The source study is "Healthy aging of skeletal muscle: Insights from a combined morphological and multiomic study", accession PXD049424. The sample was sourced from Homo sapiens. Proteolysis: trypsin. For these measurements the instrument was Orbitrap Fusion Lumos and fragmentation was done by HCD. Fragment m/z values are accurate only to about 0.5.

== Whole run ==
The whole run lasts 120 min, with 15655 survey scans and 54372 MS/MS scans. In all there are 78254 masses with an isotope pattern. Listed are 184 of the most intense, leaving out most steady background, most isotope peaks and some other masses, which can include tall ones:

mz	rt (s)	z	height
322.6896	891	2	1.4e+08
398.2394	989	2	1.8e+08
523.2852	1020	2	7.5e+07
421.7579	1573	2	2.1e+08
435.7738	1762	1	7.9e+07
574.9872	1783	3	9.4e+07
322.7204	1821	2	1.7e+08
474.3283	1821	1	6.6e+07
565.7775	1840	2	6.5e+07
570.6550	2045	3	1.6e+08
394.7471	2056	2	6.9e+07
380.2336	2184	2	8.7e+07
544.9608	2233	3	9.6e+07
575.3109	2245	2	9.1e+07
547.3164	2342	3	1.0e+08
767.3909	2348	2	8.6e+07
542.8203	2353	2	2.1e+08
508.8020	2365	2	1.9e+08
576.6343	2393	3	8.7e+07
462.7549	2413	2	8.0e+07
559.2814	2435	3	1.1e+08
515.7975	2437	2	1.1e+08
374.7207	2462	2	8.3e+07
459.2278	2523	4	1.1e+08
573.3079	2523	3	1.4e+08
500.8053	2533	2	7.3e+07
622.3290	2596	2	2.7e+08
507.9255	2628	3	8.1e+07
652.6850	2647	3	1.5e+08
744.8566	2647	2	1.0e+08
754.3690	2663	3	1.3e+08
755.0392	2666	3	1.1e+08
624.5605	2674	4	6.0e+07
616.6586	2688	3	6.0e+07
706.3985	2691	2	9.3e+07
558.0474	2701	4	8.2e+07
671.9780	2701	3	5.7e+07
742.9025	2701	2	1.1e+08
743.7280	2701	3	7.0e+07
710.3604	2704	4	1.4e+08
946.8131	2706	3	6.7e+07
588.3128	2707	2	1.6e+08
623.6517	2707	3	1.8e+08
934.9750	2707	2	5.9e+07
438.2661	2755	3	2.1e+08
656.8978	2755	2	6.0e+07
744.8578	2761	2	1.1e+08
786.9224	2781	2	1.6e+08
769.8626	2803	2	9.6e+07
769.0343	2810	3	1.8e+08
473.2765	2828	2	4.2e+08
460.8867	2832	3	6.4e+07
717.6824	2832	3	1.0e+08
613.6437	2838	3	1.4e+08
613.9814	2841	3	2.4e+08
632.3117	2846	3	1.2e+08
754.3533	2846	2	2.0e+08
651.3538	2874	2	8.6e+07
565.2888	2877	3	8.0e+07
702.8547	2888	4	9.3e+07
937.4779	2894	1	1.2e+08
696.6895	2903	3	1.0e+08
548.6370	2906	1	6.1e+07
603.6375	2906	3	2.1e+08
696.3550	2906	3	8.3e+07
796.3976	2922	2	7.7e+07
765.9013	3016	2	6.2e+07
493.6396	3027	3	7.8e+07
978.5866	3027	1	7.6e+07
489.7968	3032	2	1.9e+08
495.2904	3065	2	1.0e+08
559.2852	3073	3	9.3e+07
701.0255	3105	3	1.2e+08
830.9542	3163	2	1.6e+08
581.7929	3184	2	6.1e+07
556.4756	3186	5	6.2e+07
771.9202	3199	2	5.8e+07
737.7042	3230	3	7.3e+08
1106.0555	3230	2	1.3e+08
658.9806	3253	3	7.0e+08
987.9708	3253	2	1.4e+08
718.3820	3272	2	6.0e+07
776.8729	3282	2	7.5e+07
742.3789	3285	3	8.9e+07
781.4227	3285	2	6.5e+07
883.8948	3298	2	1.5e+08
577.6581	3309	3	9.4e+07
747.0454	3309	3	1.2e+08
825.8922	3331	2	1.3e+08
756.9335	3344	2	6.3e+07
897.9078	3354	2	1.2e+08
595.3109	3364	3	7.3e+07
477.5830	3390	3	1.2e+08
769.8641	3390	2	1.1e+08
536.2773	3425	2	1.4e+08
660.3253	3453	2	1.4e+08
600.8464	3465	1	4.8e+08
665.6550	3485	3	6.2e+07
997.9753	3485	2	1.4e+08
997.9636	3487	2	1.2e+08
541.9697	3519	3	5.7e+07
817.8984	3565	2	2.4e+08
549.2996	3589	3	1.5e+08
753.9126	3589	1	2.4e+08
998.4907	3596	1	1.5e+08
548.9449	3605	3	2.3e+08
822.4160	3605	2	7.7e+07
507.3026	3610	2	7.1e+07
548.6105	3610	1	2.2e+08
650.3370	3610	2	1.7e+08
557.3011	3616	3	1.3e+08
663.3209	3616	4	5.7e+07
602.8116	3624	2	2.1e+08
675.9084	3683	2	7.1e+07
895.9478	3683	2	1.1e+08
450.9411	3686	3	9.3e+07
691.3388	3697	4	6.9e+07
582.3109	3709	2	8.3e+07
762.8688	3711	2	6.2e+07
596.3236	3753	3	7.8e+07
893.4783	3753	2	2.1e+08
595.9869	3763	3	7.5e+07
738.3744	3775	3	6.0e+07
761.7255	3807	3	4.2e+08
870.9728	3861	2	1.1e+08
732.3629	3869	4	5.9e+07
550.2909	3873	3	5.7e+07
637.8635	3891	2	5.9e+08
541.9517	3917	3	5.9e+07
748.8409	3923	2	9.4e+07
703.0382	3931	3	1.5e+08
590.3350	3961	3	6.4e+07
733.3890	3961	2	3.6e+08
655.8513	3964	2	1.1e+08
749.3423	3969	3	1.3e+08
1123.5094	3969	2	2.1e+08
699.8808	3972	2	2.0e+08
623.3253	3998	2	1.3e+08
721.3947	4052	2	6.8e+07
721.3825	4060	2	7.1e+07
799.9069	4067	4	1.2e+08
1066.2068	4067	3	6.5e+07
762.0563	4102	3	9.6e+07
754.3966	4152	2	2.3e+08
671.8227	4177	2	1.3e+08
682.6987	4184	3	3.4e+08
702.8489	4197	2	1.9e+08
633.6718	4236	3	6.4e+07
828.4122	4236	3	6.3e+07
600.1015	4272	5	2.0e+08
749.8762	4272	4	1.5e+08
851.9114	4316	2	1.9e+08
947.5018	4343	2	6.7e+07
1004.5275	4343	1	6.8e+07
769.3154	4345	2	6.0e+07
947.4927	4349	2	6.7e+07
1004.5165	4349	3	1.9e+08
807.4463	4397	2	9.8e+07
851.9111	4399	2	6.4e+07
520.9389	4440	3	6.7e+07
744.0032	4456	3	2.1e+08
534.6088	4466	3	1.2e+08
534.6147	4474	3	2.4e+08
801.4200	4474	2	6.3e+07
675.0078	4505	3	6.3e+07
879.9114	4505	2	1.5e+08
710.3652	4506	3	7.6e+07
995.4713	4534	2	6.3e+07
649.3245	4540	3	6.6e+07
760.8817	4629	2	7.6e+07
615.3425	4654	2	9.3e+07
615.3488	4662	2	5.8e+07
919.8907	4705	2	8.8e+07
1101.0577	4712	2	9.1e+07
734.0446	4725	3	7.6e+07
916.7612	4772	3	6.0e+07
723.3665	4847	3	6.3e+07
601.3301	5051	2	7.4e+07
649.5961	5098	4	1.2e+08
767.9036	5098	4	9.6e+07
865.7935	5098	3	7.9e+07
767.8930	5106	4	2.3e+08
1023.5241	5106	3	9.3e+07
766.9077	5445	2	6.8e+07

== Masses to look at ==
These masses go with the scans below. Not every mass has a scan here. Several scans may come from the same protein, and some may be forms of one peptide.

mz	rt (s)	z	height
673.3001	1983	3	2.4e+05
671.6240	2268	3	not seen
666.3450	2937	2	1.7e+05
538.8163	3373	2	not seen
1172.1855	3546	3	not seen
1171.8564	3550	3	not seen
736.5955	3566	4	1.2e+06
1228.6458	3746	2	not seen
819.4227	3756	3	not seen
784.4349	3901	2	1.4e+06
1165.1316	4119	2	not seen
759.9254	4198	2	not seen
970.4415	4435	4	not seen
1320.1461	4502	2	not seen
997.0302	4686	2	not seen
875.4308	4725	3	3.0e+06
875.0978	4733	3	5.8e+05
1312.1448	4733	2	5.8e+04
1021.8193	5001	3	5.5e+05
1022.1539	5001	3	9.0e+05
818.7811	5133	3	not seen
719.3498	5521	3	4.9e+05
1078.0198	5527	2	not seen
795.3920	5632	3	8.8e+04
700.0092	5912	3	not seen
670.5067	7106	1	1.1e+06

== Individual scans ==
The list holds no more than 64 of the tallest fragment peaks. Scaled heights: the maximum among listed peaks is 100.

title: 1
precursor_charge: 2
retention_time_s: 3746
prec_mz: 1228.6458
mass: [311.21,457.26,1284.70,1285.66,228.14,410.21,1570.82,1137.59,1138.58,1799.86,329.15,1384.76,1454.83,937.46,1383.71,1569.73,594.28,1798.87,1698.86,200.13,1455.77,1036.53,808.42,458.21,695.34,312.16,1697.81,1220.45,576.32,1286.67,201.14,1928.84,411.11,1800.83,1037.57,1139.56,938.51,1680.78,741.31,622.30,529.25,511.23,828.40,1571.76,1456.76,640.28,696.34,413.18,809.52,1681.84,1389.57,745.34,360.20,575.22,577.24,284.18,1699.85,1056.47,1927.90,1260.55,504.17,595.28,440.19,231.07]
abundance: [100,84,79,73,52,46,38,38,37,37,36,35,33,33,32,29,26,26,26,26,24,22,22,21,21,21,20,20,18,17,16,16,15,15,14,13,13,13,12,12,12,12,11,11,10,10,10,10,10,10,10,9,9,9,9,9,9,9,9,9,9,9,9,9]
Suggested sequence: NLTVTETQDAVFTVELTHPNVK, fairly confident, 90%
Peak labels: y3 +NVK (360.20); y4 +P (457.26); y5 +H (594.28); y6 +T (695.34); y7 +L (808.42); y8 +E (937.46); y9 +V (1036.53); y10 +T (1137.59); y11 +F (1284.70); y12 +V (1383.71); y13 +A (1454.83); y14 +D (1569.73); y15 +Q (1697.81); y16 +T (1798.87); y17 +E (1927.90); b2 +NL (228.14); b3 +T (329.15); b5 +VT (529.25); y4-NH3 (440.19); y5-H2O (576.32); y15-NH3 (1680.78); b3-H2O (311.21); b4-H2O (410.21); b5-H2O (511.23); b6-H2O (640.28); b7-H2O (741.31); b10-NH3 (1056.47); a2 (200.13); y4 M+1 (458.21); y5 M+1 (595.28); y6 M+1 (696.34); y7 M+1 (809.52); y8 M+1 (938.51); y9 M+1 (1037.57); y11 M+1 (1285.66); y12 M+1 (1384.76); y13 M+1 (1455.77); y15-NH3 M+1 (1681.84); y15 M+1 (1698.86)

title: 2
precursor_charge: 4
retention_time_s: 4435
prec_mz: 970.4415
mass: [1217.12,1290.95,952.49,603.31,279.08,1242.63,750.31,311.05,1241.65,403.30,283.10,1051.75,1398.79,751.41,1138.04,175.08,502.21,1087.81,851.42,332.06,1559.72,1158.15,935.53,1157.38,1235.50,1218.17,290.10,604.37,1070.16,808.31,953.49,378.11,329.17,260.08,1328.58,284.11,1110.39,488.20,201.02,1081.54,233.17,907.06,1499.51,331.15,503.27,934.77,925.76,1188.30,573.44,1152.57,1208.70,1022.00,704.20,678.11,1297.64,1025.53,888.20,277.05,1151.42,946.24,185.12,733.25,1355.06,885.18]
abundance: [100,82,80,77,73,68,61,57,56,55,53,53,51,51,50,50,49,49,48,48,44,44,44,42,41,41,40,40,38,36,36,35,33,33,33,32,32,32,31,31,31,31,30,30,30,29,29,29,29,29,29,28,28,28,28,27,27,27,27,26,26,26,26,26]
Suggested sequence: FYSAELHDSGQYTFEISNEVGSSSC(+57.02)ETTFTVLDR via the M+2 peak, fairly confident, 90%; else FYSAELHDSGQYTFEISN(+0.98)EVGSSSC(+57.02)ETTFTVLDR via the M+1 peak, doubtful, 5%
The extra dalton could be deamidation or an isotope peak.
Peak labels for the first candidate: y1 +R (175.08); y2 +D (290.10); y3 +L (403.30); y4 +V (502.21); y5 +T (603.31); y6 +F (750.31); y7 +T (851.42); y8 +T (952.49); y9 +E (1081.54); y10 +C(+57.02) (1241.65); y11 +S (1328.58); y14 +GSS (1559.72); y19^2 (1051.75); b2 +FY (311.05); b11 (1235.50); b13 +YT (1499.51); b15^2 +FE (888.20); b19^2 (1110.39); b21^2 +VG (1188.30); b25^2 (1398.79); a2 (283.10); y5 M+1 (604.37); y8 M+1 (953.49)

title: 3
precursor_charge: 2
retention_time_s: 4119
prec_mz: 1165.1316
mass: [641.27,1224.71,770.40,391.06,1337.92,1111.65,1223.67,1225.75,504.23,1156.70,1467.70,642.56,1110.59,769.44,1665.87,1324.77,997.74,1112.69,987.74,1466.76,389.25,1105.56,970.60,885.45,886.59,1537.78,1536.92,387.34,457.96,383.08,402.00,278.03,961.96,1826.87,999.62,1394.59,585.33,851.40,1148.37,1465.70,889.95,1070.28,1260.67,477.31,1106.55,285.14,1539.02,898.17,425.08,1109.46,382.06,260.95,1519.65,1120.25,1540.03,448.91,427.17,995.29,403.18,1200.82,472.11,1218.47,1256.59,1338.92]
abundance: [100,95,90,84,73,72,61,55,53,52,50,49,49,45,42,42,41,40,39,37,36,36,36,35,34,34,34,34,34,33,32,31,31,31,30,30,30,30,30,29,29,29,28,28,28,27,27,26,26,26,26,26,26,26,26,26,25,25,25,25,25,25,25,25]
Suggested sequence: FGADIC(+57.02)QAELIIIDKPHFIK via the M+1 peak, confident, 98%
Peak labels: y5 (641.27); y6 +K (769.44); y9 +IID (1110.59); y10 +I (1223.67); y12 +EL (1465.70); y13 +A (1536.92); b4 (391.06); b5 +I (504.23); b10 (1105.56); b11 +I (1218.47); y3-H2O (389.25); b10 M+1 (1106.55); y13 M+1 (1537.78)

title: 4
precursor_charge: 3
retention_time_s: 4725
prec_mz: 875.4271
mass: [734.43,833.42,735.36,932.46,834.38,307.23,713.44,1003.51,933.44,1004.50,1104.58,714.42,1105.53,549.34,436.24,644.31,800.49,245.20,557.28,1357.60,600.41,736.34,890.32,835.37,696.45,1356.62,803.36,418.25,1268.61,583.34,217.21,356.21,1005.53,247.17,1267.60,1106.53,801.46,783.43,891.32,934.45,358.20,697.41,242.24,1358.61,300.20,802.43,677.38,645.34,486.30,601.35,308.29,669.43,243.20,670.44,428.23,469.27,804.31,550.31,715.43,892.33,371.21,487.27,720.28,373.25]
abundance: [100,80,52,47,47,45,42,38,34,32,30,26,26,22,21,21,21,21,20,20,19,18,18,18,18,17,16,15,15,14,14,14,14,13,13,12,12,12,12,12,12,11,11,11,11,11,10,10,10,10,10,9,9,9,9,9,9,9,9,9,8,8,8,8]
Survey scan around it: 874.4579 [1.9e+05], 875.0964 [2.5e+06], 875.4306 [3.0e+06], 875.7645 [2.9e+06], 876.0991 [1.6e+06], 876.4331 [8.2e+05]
Suggested sequence: LMLQNISPSDAGEYTAVVGQLEC(+57.02)K via the M+1 peak, doubtful, 35%; else LMLQN(+0.98)ISPSDAGEYTAVVGQLEC(+57.02)K, doubtful, 20%; else LMLQ(+0.98)NISPSDAGEYTAVVGQLEC(+57.02)K, doubtful, 20%; else something else, doubtful, 25%
Peak labels for the first candidate: y2 +C(+57.02)K (307.23); y3 +E (436.24); y4 +L (549.34); y5 +Q (677.38); y6 +G (734.43); y7 +V (833.42); y8 +V (932.46); y9 +A (1003.51); y10 +T (1104.58); y11 +Y (1267.60); b2 +LM (245.20); b3 +L (358.20); b4 +Q (486.30); b5 +N (600.41); b6 +I (713.44); b7 +S (800.49); b13 (1356.62); y3-H2O (418.25); b4-NH3 (469.27); b5-NH3 (583.34); b6-NH3 (696.45); b7-NH3 (783.43); a2 (217.21); y4 M+1 (550.31); b5 M+1 (601.35); y6 M+1 (735.36); b7 M+1 (801.46); y7 M+1 (834.38); y8 M+1 (933.44); y10 M+1 (1105.53)

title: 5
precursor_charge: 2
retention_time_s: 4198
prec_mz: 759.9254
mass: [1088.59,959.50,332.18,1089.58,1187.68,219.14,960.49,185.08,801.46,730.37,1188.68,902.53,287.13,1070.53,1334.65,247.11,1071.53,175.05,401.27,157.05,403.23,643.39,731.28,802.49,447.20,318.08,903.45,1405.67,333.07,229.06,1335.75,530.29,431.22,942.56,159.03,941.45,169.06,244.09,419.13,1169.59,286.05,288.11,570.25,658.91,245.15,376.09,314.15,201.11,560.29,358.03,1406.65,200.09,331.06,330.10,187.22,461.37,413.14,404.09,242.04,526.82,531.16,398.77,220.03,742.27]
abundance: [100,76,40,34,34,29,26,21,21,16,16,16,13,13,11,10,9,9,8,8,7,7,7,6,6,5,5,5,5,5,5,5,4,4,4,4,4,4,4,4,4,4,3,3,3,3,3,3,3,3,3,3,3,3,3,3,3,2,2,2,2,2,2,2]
Suggested sequence: IAFVEGTASLEIIR, fairly confident, 90%
Peak labels: y1 +R (175.05); y3 +II (401.27); y4 +E (530.29); y5 +L (643.39); y6 +S (730.37); y7 +A (801.46); y8 +T (902.53); y9 +G (959.50); y10 +E (1088.59); y11 +V (1187.68); y12 +F (1334.65); y13 +A (1405.67); b2 +IA (185.08); b3 +F (332.18); b4 +V (431.22); b5 +E (560.29); y9-H2O (941.45); y9-NH3 (942.56); y10-H2O (1070.53); y11-H2O (1169.59); b3-H2O (314.15); b4-H2O (413.14); a4 (403.23); y6 M+1 (731.28); y7 M+1 (802.49); y8 M+1 (903.45); y9 M+1 (960.49); y10 M+1 (1089.58); y11 M+1 (1188.68); y12 M+1 (1335.75); y13 M+1 (1406.65)

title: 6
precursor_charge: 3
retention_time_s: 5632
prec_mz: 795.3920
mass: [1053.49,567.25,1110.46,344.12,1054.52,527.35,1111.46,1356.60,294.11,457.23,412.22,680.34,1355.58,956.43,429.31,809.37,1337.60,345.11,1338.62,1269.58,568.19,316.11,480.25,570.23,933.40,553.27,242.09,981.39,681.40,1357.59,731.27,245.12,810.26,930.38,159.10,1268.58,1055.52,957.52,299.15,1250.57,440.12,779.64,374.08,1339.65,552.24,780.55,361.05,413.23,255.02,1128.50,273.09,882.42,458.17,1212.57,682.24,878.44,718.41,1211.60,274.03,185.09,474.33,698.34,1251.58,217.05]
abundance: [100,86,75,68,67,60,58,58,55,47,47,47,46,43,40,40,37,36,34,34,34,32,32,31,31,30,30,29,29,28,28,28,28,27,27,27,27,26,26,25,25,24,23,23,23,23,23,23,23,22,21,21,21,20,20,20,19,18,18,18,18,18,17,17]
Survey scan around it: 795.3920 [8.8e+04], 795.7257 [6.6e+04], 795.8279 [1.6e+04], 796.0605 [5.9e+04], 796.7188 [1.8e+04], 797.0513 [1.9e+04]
Suggested sequence: GTNALLQCEVSGTGPFEISWFK, confident, 99%
Peak labels: y2 +FK (294.11); y3 +W (480.25); y4 +S (567.25); y5 +I (680.34); y6 +E (809.37); y7 +F (956.43); y8 +P (1053.49); y8^2 (527.35); y9 +G (1110.46); y10 +T (1211.60); y11 +G (1268.58); y12 +S (1355.58); b3 +GTN (273.09); b4 +A (344.12); b5 +L (457.23); b6 +L (570.23); b7 +Q (698.34); b9 +CE (930.38); y11-H2O (1250.57); b3-H2O (255.02); b5-NH3 (440.12); b6-H2O (552.24); b6-NH3 (553.27); a3 (245.12); y4 M+1 (568.19); y7 M+1 (957.52); y8 M+1 (1054.52); y9 M+1 (1111.46); y11-H2O M+1 (1251.58)

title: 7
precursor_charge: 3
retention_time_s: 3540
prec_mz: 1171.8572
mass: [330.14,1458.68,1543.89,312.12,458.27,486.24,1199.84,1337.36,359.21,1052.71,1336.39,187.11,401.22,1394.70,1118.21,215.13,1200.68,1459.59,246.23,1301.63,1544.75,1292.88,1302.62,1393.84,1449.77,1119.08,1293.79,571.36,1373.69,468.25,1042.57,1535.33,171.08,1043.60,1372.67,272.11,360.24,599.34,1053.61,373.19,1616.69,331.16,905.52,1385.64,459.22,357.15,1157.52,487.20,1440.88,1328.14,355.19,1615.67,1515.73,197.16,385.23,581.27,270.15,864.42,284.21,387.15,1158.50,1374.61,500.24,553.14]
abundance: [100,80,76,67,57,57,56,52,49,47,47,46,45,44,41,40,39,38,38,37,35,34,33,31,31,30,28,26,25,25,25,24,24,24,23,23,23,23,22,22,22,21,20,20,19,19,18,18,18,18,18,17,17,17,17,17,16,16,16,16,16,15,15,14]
Suggested sequence: LTDVGIEDSGEYMC(+57.02)EAQNEAGSDHC(+57.02)SSIVIVK, confident, 99%
Peak labels: y2 +VK (246.23); y3 +I (359.21); y4 +V (458.27); y5 +I (571.36); y7^2 +SS (373.19); y8 +C(+57.02) (905.52); y9 +H (1042.57); y10 +D (1157.52); y12 +GS (1301.63); y13 +A (1372.67); y15 +NE (1615.67); y19^2 (1052.71); y20^2 +M (1118.21); y21^2 +Y (1199.84); y23^2 +GE (1292.88); y24^2 +S (1336.39); y25^2 +D (1393.84); b2 +LT (215.13); b3 +D (330.14); b5 +VG (486.24); b6 +I (599.34); b2-H2O (197.16); b3-H2O (312.12); b5-H2O (468.25); b6-H2O (581.27); a2 (187.11); a4 (401.22); y4 M+1 (459.22); b5 M+1 (487.20); y10 M+1 (1158.50); y12 M+1 (1302.62); y15 M+1 (1616.69)

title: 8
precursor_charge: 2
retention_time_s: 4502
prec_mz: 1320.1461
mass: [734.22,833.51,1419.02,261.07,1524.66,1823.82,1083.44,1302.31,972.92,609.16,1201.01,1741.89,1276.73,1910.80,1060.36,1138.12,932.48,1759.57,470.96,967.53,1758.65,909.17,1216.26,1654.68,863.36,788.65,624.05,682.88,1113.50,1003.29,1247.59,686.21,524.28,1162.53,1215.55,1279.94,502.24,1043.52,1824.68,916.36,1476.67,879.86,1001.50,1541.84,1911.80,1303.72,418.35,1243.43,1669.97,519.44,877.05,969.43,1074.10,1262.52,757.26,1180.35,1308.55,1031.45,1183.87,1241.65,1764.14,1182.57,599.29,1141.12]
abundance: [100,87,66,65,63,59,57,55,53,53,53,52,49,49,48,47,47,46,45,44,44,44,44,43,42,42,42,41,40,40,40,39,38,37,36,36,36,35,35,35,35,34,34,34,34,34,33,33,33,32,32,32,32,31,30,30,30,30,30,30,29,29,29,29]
Suggested sequence: LM(+15.99)LQNISPSDAGEYTAVVGQLEC(+57.02)K, fairly confident, 90%
Peak labels: y6 (734.22); y7 +V (833.51); y8 +V (932.48); y14 (1524.66); y17 +PSD (1823.82); y18 +S (1910.80); b2 +LM(+15.99) (261.07); b4 +LQ (502.24); b12 (1243.43); b5-NH3 (599.29); y17 M+1 (1824.68); y18 M+1 (1911.80)

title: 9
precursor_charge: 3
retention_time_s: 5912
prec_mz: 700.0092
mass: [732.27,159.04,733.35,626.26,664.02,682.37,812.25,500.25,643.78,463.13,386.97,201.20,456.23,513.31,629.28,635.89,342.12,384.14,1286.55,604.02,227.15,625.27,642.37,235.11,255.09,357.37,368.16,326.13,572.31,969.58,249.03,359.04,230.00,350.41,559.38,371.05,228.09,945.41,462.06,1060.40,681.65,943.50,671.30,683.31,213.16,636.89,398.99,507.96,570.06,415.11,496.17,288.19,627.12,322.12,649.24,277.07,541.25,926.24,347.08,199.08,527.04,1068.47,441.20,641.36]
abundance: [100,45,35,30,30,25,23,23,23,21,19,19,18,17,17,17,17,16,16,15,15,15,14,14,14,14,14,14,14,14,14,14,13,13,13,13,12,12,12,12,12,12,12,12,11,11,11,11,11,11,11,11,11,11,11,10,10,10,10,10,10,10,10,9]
Suggested sequence: IYWYWPEDNVCELVIR, confident, 99%
Peak labels: y2 +IR (288.19); y4 +LV (500.25); y5 +E (629.28); y6 +C (732.27); y8 +NV (945.41); y9 +D (1060.40); y11 +PE (1286.55); y11^2 (643.78); b2 +IY (277.07); b3 +W (463.13); b4 +Y (626.26); b5 +W (812.25); b9-H2O^2 (625.27); a2 (249.03); Imm-W (159.04); b4 M+1 (627.12); y6 M+1 (733.35)

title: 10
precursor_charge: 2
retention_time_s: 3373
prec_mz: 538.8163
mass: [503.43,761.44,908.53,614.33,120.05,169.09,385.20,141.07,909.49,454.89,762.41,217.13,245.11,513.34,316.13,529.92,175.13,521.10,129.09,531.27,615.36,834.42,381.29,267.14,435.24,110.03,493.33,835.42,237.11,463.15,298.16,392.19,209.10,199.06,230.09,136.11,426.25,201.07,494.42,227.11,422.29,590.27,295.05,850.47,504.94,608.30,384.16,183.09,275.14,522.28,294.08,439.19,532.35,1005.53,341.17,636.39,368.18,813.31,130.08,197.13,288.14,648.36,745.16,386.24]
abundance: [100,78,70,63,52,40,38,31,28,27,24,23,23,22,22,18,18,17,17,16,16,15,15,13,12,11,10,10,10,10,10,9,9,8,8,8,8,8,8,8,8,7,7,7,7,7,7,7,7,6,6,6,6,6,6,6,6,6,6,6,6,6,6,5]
Suggested sequence: APFFTKPLR, confident, 99%
Peak labels: y1 +R (175.13); y3 +PL (385.20); y4 +K (513.34); y5 +T (614.33); y6 +F (761.44); y6^2 (381.29); y7 +F (908.53); y7^2 (454.89); y8 +P (1005.53); y8^2 (503.43); b2 +AP (169.09); b3 +F (316.13); b4 +F (463.15); y3-NH3 (368.18); b3-H2O (298.16); a2 (141.07); a4 (435.24); precursor-H2O^2 (529.92); Imm-F (120.05); y3 M+1 (386.24); y5 M+1 (615.36); y6 M+1 (762.41); y7 M+1 (909.49)

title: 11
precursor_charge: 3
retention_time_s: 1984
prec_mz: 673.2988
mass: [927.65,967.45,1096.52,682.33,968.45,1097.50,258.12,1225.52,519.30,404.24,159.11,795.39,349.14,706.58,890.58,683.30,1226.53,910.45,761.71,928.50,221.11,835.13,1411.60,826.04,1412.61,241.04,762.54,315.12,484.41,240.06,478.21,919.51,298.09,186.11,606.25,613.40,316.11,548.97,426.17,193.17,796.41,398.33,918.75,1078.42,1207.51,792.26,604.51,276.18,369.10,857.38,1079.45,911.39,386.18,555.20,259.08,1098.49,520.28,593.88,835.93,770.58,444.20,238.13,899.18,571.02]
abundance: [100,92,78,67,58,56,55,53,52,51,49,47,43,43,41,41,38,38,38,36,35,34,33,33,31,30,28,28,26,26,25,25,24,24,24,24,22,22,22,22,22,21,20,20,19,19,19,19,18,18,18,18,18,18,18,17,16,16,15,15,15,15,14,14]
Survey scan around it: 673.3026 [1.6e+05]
Suggested sequence: YGQEQWEEGDLYDKEK via the M+1 peak, fairly confident, 90%
Peak labels: y2 +EK (276.18); y3 +K (404.24); y4 +D (519.30); y5 +Y (682.33); y6 +L (795.39); y6^2 (398.33); y7 +D (910.45); y8 +G (967.45); y8^2 (484.41); y9 +E (1096.52); y9^2 (548.97); y10 +E (1225.52); y10^2 (613.40); y11 +W (1411.60); y11^2 (706.58); y12^2 +Q (770.58); y13^2 +E (835.13); y14^2 +Q (899.18); y15^2 +G (927.65); b2 +YG (221.11); b3 +Q (349.14); b4 +E (478.21); b5 +Q (606.25); b6 +W (792.26); y3-H2O (386.18); y10-H2O (1207.51); y10-H2O^2 (604.51); a2 (193.17); Imm-W (159.11); y4 M+1 (520.28); y6 M+1 (796.41); y7 M+1 (911.39); y8 M+1 (968.45); y9 M+1 (1097.50); y10 M+1 (1226.53); y11 M+1 (1412.61)

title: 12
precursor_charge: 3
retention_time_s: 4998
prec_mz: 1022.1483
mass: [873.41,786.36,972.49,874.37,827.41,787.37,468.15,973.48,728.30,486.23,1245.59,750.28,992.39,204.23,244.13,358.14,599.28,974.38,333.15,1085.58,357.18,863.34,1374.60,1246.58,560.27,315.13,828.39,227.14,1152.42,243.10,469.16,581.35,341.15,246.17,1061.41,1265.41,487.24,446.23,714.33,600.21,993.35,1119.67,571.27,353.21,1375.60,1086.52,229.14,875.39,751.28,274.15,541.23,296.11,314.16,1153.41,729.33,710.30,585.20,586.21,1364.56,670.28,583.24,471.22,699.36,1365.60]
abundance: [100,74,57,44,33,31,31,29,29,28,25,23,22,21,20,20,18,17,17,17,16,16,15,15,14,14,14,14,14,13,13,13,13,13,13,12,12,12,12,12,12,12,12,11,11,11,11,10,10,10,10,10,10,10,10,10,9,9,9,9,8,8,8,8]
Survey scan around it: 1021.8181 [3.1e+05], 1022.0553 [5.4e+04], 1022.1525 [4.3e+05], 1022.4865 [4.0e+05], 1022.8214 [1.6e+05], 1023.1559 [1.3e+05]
Suggested sequence: ELQDIEVPESYSGELEC(+57.02)IVSPENIEGK via the M+1 peak, leaning, 80%; else something else, doubtful, 20%
Peak labels: y2 +GK (204.23); y3 +E (333.15); y4 +I (446.23); y5 +N (560.27); y7 +PE (786.36); y8 +S (873.41); y9 +V (972.49); y10 +I (1085.58); y11 +C(+57.02) (1245.59); y12 +E (1374.60); b2 +EL (243.10); b4 +QD (486.23); b5 +I (599.28); b6 +E (728.30); b7 +V (827.41); y3-H2O (315.13); b3-H2O (353.21); b4-H2O (468.15); b5-H2O (581.35); b6-H2O (710.30); b4 M+1 (487.24); b6 M+1 (729.33); y7 M+1 (787.37); b7 M+1 (828.39); y8 M+1 (874.37); y9 M+1 (973.48); y10 M+1 (1086.52); y11 M+1 (1246.58); y12 M+1 (1375.60)

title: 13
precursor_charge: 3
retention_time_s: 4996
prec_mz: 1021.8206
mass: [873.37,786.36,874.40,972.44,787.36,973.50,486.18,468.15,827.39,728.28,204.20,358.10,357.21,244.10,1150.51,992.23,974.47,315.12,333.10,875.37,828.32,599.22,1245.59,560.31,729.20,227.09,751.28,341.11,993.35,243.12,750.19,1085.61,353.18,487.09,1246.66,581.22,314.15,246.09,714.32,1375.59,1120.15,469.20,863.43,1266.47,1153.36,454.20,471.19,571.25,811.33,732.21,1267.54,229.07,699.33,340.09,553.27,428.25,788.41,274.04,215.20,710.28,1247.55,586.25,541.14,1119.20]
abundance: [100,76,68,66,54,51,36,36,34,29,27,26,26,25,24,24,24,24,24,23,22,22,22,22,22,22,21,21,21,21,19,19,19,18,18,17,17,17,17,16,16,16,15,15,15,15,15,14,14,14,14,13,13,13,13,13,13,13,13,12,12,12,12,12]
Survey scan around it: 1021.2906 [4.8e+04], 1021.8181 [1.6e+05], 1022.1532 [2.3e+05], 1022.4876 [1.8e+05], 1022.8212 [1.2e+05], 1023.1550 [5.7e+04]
Suggested sequence: ELQDIEVPESYSGELEC(+57.02)IVSPENIEGK, confident, 99%
Peak labels: y2 +GK (204.20); y3 +E (333.10); y5 +NI (560.31); y7 +PE (786.36); y8 +S (873.37); y9 +V (972.44); y10 +I (1085.61); y11 +C(+57.02) (1245.59); y20^2 (1119.20); b2 +EL (243.12); b4 +QD (486.18); b5 +I (599.22); b6 +E (728.28); b7 +V (827.39); y3-H2O (315.12); y4-H2O (428.25); b3-H2O (353.18); b4-H2O (468.15); b5-H2O (581.22); b6-H2O (710.28); a2 (215.20); b7 M+1 (828.32); y8 M+1 (874.40); y9 M+1 (973.50); y11 M+1 (1246.66)

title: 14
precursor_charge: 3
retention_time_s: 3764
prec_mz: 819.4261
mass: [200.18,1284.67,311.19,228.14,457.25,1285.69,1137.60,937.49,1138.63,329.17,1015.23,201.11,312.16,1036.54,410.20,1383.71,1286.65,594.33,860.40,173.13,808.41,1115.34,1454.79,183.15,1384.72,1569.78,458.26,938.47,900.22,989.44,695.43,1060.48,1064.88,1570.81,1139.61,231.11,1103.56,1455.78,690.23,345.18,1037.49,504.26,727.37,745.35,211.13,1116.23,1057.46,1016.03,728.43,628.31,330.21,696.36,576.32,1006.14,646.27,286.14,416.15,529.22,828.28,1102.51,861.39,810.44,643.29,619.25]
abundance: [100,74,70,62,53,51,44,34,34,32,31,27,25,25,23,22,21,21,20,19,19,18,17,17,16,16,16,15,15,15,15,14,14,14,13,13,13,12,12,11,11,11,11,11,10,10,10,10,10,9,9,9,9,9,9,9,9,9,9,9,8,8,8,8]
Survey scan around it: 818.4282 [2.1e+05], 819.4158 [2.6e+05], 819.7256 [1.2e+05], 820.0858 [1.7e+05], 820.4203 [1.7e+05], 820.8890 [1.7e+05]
Same neutral mass as scan 1, in a different charge state and at about the same time. Shared peaks include scan 1's y7, y8, y9, y10, y11, y12, y13 and y14.
Suggested sequence: NLTVTETQDAVFTVELTHPNVK, confident, 99%
Peak labels: y4 (457.25); y5 +H (594.33); y6 +T (695.43); y7 +L (808.41); y8 +E (937.49); y9 +V (1036.54); y10 +T (1137.60); y11 +F (1284.67); y12 +V (1383.71); y13 +A (1454.79); y14 +D (1569.78); y16^2 +TQ (900.22); y18^2 +TE (1015.23); y19^2 +V (1064.88); y20^2 +T (1115.34); b2 +NL (228.14); b3 +T (329.17); b5 +VT (529.22); y5-H2O (576.32); y18-H2O^2 (1006.14); b2-NH3 (211.13); b3-H2O (311.19); b4-H2O (410.20); a2 (200.18); y11^2 or y17^3 (643.29); y4 M+1 (458.26); y8 M+1 (938.47); y9 M+1 (1037.49); y10 M+1 (1138.63); y11 M+1 (1285.69); y12 M+1 (1384.72); y13 M+1 (1455.78); y14 M+1 (1570.81)

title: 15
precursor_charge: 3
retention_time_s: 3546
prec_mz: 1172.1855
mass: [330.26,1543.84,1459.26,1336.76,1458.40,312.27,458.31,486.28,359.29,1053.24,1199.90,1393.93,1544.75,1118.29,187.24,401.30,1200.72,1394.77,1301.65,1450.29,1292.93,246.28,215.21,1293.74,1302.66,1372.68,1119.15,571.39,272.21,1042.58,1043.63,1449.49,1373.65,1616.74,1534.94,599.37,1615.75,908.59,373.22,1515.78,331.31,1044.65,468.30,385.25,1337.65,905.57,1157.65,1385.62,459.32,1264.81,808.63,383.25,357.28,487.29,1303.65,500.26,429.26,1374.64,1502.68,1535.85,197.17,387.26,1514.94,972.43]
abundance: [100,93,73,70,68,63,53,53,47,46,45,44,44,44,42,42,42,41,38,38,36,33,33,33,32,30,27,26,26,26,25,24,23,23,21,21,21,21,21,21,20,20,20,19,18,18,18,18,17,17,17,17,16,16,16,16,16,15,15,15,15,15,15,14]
Suggested sequence: LTDVGIEDSGEYMC(+57.02)EAQ(+0.98)NEAGSDHC(+57.02)SSIVIVK, tentative, 45%; else LTDVGIEDSGEYMC(+57.02)EAQN(+0.98)EAGSDHC(+57.02)SSIVIVK, tentative, 40%; else something else, doubtful, 15%
The doubt is over which residue is modified.
Peak labels for the first candidate: y2 +VK (246.28); y3 +I (359.29); y4 +V (458.31); y5 +I (571.39); y7^2 +SS (373.22); y8 +C(+57.02) (905.57); y9 +H (1042.58); y10 +D (1157.65); y12 +GS (1301.65); y13 +A (1372.68); y15 +NE (1615.75); y15^2 (808.63); y17^2 +AQ(+0.98) (908.59); y19^2 +C(+57.02)E (1053.24); y20^2 +M (1118.29); y21^2 +Y (1199.90); y22^2 +E (1264.81); y23^2 +G (1292.93); y24^2 +S (1336.76); y25^2 +D (1393.93); y26^2 +E (1458.40); y28^2 +GI (1543.84); b2 +LT (215.21); b3 +D (330.26); b4 +V (429.26); b5 +G (486.28); b6 +I (599.37); b2-H2O (197.17); b5-H2O (468.30); a2 (187.24); a4 (401.30); y4 M+1 (459.32); b5 M+1 (487.29); y12 M+1 (1302.66); y13 M+1 (1373.65); y15 M+1 (1616.74)

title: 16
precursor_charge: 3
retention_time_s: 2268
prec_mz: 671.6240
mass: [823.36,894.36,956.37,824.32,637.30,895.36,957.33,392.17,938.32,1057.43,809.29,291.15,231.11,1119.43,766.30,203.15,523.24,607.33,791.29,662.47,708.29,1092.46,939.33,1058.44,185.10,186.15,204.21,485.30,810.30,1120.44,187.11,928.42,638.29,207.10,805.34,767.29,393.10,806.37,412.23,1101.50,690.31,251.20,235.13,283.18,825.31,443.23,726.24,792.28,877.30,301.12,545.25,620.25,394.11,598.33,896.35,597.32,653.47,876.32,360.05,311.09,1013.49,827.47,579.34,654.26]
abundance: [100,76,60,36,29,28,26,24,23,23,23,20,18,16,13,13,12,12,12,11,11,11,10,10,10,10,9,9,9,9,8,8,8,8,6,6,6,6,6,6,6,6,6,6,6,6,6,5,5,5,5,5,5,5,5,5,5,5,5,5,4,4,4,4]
Suggested sequence: DDEGKYTFYAGENMTSGK, confident, 99%
Peak labels: y3 +SGK (291.15); y4 +T (392.17); y5 +M (523.24); y6 +N (637.30); y7 +E (766.30); y8 +G (823.36); y8^2 (412.23); y9 +A (894.36); y10 +Y (1057.43); y12^2 +TF (653.47); y15^2 +GKY (827.47); b2 +DD (231.11); b3 +E (360.05); b5 +GK (545.25); b6 +Y (708.29); b7 +T (809.29); b8 +F (956.37); b9 +Y (1119.43); y6-NH3 (620.25); y8-H2O (805.34); y9-H2O (876.32); y9-NH3 (877.30); b6-H2O (690.31); b7-H2O (791.29); b8-H2O (938.32); b9-H2O (1101.50); a8 (928.42); y4 M+1 (393.10); y6 M+1 (638.29); y7 M+1 (767.29); b7 M+1 (810.30); y8 M+1 (824.32); y9 M+1 (895.36); b8 M+1 (957.33); y10 M+1 (1058.44); b9 M+1 (1120.44)

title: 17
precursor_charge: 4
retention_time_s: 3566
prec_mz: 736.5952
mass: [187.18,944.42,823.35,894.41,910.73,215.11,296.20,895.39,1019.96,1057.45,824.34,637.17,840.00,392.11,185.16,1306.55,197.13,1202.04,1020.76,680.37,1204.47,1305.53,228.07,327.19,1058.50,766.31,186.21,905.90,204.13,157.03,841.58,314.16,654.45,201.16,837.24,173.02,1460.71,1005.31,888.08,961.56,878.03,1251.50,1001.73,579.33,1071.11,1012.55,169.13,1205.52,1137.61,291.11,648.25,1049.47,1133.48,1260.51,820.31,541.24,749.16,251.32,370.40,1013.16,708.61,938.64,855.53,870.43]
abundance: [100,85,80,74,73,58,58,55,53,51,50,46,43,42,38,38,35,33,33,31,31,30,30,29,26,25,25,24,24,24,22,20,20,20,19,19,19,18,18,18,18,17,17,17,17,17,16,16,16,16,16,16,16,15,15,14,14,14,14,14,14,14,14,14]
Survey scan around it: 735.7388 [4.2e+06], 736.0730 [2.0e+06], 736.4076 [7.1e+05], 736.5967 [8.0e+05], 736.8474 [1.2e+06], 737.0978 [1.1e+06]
Compared with scan 16, the neutral mass is about 930.50 Da heavier. Recurring here: scan 16's y3, y4, y6, y7, y8, y9 and y10.
Suggested sequence: LTVLNMMKDDEGKYTFYAGENMTSGK, confident, 99%
Peak labels: y2 +GK (204.13); y3 +S (291.11); y4 +T (392.11); y6 +NM (637.17); y7 +E (766.31); y8 +G (823.35); y9 +A (894.41); y10 +Y (1057.45); y11 +F (1204.47); y12 +T (1305.53); y19^2 (1071.11); y21^2 +MM (1202.04); y22^3 +N (840.00); y24^3 +VL (910.73); b2 +LT (215.11); b3 +V (314.16); b5 +LN (541.24); b14^2 (820.31); b15^2 +T (870.43); b2-H2O (197.13); b3-H2O (296.20); a2 (187.18); b16^2 or y25^3 (944.42); y8 M+1 (824.34); y9 M+1 (895.39); y10 M+1 (1058.50); y11 M+1 (1205.52)

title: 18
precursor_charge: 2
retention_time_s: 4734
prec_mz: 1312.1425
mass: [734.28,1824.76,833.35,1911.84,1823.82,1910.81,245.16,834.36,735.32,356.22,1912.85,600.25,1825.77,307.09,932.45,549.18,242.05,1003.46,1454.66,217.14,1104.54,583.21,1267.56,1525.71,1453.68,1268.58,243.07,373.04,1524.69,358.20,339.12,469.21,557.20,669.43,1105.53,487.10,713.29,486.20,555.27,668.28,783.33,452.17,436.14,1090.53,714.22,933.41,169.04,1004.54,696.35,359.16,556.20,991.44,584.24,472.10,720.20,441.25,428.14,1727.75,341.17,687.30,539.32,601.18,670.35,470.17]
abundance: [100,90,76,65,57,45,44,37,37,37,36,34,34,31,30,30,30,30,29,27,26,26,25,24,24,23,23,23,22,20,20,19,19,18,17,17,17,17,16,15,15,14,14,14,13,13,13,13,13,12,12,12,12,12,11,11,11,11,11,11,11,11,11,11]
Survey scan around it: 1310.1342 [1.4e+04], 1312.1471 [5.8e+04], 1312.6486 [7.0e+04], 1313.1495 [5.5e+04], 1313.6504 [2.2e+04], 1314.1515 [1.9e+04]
Compared with scan 8, this peptide measures about 16.01 Da lighter. Recurring here: scan 8's y6, y7, y8, y14, y17 and y18. Shifted by that mass: that scan's b2 to 245.16, b4 to 486.20.
Suggested sequence: LMLQNISPSDAGEYTAVVGQLEC(+57.02)K, confident, 99%
Peak labels: y2 +C(+57.02)K (307.09); y3 +E (436.14); y4 +L (549.18); y6 +GQ (734.28); y7 +V (833.35); y8 +V (932.45); y9 +A (1003.46); y10 +T (1104.54); y11 +Y (1267.56); y13 +GE (1453.68); y14 +A (1524.69); y17 +PSD (1823.82); y18 +S (1910.81); b2 +LM (245.16); b3 +L (358.20); b4 +Q (486.20); b5 +N (600.25); b6 +I (713.29); b3-NH3 (341.17); b4-NH3 (469.21); b5-NH3 (583.21); b6-NH3 (696.35); b7-NH3 (783.33); a2 (217.14); b5-NH3 M+1 (584.24); b5 M+1 (601.18); y6 M+1 (735.32); y7 M+1 (834.36); y8 M+1 (933.41); y9 M+1 (1004.54); y10 M+1 (1105.53); y11 M+1 (1268.58); y14 M+1 (1525.71); y18 M+1 (1911.84)

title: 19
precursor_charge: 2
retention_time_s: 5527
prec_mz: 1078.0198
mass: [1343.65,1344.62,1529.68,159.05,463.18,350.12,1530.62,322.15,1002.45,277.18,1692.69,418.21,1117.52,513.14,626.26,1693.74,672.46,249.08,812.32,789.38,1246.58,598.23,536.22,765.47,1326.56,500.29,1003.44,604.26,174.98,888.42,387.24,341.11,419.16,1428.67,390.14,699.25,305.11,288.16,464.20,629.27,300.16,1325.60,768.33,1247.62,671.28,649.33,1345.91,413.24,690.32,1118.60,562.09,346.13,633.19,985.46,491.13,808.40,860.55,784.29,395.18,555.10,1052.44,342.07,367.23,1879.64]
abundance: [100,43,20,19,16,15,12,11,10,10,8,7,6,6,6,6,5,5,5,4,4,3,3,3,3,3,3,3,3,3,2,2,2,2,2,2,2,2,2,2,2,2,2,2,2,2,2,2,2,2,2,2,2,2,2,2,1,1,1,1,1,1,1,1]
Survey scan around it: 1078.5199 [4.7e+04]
Compared with scan 9, the neutral mass is about 57.02 Da heavier. The peaks in common include that scan's b2, b3, b4, b5, y2, y4 and y5. Moved by the same mass, divided by the ion's charge: that scan's y6 to 789.38, y8 to 1002.45, y9 to 1117.52, y11 to 1343.65, y11^2 to 672.46.
Suggested sequence: IYWYWPEDNVC(+57.02)ELVIR, confident, 99%
Peak labels: y1 +R (174.98); y2 +I (288.16); y3 +V (387.24); y4 +L (500.29); y5 +E (629.27); y6 +C(+57.02) (789.38); y7 +V (888.42); y8 +N (1002.45); y9 +D (1117.52); y10 +E (1246.58); y11 +P (1343.65); y11^2 (672.46); y12 +W (1529.68); y12^2 (765.47); y13 +Y (1692.69); b2 +IY (277.18); b3 +W (463.18); b4 +Y (626.26); b5 +W (812.32); y11-H2O (1325.60); y11-NH3 (1326.56); a2 (249.08); a4 (598.23); Imm-W (159.05); b3 M+1 (464.20); y8 M+1 (1003.44); y9 M+1 (1118.60); y10 M+1 (1247.62); y11 M+1 (1344.62); y12 M+1 (1530.62); y13 M+1 (1693.74)

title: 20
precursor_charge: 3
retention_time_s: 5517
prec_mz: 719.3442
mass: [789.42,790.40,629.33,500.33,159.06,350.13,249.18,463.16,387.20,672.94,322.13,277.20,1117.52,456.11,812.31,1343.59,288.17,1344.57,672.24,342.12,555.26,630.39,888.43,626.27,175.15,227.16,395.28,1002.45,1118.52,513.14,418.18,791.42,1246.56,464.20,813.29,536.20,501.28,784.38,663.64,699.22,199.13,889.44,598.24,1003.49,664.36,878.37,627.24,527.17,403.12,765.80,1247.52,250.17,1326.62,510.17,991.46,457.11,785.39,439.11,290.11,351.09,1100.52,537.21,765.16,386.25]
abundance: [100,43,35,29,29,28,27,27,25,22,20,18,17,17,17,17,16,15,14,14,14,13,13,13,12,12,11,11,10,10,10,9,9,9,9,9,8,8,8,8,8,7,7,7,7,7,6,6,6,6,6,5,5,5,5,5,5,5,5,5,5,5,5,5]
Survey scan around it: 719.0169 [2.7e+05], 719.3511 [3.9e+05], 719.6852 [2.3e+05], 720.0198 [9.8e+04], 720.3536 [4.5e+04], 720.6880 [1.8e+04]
Relative to scan 19, the neutral mass is about 0.99 Da heavier. The peaks in common include scan 19's y2, y3, y4, y5, y6, y7, y11^2 and y12^2.
Suggested sequence: IYWYWPEDN(+0.98)VC(+57.02)ELVIR, leaning, 75%; else IYWYWPEDNVC(+57.02)ELVIR via the M+1 peak, doubtful, 5%; else something else, doubtful, 20%
The extra dalton could be deamidation or an isotope peak.
Peak labels for the first candidate: y1 +R (175.15); y2 +I (288.17); y3 +V (387.20); y4 +L (500.33); y5 +E (629.33); y6 +C(+57.02) (789.42); y6^2 (395.28); y7 +V (888.43); y11^2 (672.94); y12^2 +W (765.80); b2 +IY (277.20); b3 +W (463.16); b4 +Y (626.27); b5 +W (812.31); b15^2 (991.46); y9-H2O (1100.52); y11-H2O (1326.62); a2 (249.18); a4 (598.24); a5 (784.38); Imm-W (159.06); b3 M+1 (464.20); y4 M+1 (501.28); b4 M+1 (627.24); y5 M+1 (630.39); y6 M+1 (790.40); b5 M+1 (813.29); y7 M+1 (889.44)

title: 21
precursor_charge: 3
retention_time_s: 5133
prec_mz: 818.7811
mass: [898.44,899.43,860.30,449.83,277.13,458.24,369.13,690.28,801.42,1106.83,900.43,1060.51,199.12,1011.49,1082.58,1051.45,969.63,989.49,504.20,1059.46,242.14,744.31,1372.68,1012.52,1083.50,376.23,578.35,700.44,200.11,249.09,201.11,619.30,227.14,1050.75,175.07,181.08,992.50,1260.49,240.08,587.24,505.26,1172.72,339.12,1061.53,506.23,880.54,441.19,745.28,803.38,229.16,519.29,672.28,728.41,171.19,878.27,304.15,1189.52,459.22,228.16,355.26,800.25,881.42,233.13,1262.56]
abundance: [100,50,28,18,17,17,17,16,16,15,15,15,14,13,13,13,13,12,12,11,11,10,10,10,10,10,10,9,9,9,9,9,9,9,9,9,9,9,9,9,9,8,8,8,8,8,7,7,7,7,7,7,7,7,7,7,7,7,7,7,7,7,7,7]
Suggested sequence: LYVEPAAPLGAPTYIPTLEPVSR, confident, 99%
Peak labels: y1 +R (175.07); y3^2 +VS (181.08); y4 +P (458.24); y5 +E (587.24); y6 +L (700.44); y7 +T (801.42); y8 +P (898.44); y8^2 (449.83); y12 (1372.68); b2 +LY (277.13); b3 +V (376.23); b7 (744.31); b11 (1082.58); y4-NH3 (441.19); y8-H2O (880.54); b13-H2O (1262.56); a2 (249.09); y9 or b10 (1011.49); y4 M+1 (459.22); y8 M+1 (899.43); b11 M+1 (1083.50)

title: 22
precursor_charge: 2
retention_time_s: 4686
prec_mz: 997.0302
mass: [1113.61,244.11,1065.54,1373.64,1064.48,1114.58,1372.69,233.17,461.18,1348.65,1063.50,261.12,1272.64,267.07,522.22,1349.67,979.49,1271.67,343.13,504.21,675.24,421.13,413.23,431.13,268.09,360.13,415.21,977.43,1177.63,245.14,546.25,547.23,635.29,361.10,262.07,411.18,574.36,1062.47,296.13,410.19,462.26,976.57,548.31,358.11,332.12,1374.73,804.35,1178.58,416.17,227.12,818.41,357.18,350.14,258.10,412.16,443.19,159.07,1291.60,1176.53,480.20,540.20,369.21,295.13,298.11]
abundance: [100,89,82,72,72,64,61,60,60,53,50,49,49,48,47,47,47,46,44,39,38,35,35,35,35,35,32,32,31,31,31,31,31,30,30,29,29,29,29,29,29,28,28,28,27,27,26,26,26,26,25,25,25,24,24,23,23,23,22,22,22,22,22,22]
Suggested sequence: FIC(+57.02)TVTGTPVIETIWQK, confident, 99%
Peak labels: y3 +WQK (461.18); y4 +I (574.36); y5 +T (675.24); y6 +E (804.35); y9 +PVI (1113.61); y11 +GT (1271.67); y12 +T (1372.69); b2 +FI (261.12); b3 +C(+57.02) (421.13); b4 +T (522.22); b9 (977.43); y2-NH3 (258.10); y3-H2O (443.19); b4-H2O (504.21); a2 (233.17); Imm-W (159.07); y9 M+1 (1114.58)

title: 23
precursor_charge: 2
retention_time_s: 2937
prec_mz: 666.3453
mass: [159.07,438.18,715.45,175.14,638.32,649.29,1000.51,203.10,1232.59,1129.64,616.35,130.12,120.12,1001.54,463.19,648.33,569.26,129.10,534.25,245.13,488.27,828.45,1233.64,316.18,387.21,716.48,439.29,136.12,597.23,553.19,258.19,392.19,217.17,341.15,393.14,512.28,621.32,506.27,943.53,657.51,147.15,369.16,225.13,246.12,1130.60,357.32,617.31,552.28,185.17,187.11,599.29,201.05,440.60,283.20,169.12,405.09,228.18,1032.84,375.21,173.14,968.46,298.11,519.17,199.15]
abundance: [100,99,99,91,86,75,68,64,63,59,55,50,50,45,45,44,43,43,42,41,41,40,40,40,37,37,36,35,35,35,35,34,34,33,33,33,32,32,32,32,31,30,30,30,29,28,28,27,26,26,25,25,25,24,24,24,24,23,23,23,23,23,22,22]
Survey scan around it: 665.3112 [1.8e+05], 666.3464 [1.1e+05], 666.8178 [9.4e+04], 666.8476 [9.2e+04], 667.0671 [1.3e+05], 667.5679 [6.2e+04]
Suggested sequence: VCEGDIVQLEVK, confident, 99%
Peak labels: y1 +K (147.15); y3 +EV (375.21); y4 +L (488.27); y5 +Q (616.35); y6 +V (715.45); y7 +I (828.45); y8 +D (943.53); y9 +G (1000.51); y10 +E (1129.64); y11 +C (1232.59); b2 +VC (203.10); y1-H2O (129.10); y2-H2O (228.18); b2-H2O (185.17); a2 (175.14); y5-NH3 or b6-H2O (599.29); precursor-H2O^2 (657.51); y6 M+1 (716.48); y9 M+1 (1001.54); y10 M+1 (1130.60); y11 M+1 (1233.64)

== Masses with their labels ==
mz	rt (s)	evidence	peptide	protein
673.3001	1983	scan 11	YGQEQWEEGDLYDKEK via the M+1 peak	TTN
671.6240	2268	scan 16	DDEGKYTFYAGENMTSGK	TTN
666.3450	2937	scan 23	VCEGDIVQLEVK	TTN
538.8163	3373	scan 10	APFFTKPLR	TTN
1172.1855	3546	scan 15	LTDVGIEDSGEYMC(+57.02)EAQ(+0.98)NEAGSDHC(+57.02)SSIVIVK (site uncertain)	TTN
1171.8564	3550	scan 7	LTDVGIEDSGEYMC(+57.02)EAQNEAGSDHC(+57.02)SSIVIVK	TTN
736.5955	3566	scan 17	LTVLNMMKDDEGKYTFYAGENMTSGK	TTN
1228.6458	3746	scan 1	NLTVTETQDAVFTVELTHPNVK	TTN
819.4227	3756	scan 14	NLTVTETQDAVFTVELTHPNVK	TTN
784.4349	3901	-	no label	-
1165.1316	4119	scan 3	FGADIC(+57.02)QAELIIIDKPHFIK via the M+1 peak	TTN
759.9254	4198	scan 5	IAFVEGTASLEIIR	TTN
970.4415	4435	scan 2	FYSAELHDSGQYTFEISNEVGSSSC(+57.02)ETTFTVLDR via the M+2 peak	TTN
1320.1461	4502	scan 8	LM(+15.99)LQNISPSDAGEYTAVVGQLEC(+57.02)K	TTN
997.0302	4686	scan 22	FIC(+57.02)TVTGTPVIETIWQK	TTN
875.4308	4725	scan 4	LMLQNISPSDAGEYTAVVGQLEC(+57.02)K via the M+1 peak (only a guess)	TTN, if the peptide is right
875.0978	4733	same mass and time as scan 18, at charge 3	LMLQNISPSDAGEYTAVVGQLEC(+57.02)K	TTN
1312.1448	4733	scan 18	LMLQNISPSDAGEYTAVVGQLEC(+57.02)K	TTN
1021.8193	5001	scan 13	ELQDIEVPESYSGELEC(+57.02)IVSPENIEGK	TTN
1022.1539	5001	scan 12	ELQDIEVPESYSGELEC(+57.02)IVSPENIEGK via the M+1 peak (uncertain)	TTN, if the peptide is right
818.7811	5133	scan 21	LYVEPAAPLGAPTYIPTLEPVSR	TTN
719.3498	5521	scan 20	IYWYWPEDN(+0.98)VC(+57.02)ELVIR (uncertain)	TTN, if the peptide is right
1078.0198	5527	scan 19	IYWYWPEDNVC(+57.02)ELVIR	TTN
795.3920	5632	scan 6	GTNALLQCEVSGTGPFEISWFK	TTN
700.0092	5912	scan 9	IYWYWPEDNVCELVIR	TTN
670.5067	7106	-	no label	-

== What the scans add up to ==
- Scans 1, 2, 3, 5, 6, 7, 8, 9, 10, 11, 13, 14, 15, 16, 17, 18, 19, 21, 22 and 23: 16 peptides of Titin (TTN, Q8WZ42). These scans cover residues 1379-1401, 1684-1699, 2124-2139, 2272-2298, 2367-2378, 2589-2614, 2715-2736, 2851-2874, 4497-4513, 4556-4575, 4772-4793, 5003-5036, 5039-5047, 5088-5101 and 5286-5317 of its 34350 residues. Scans 4, 12 and 20 may belong here too.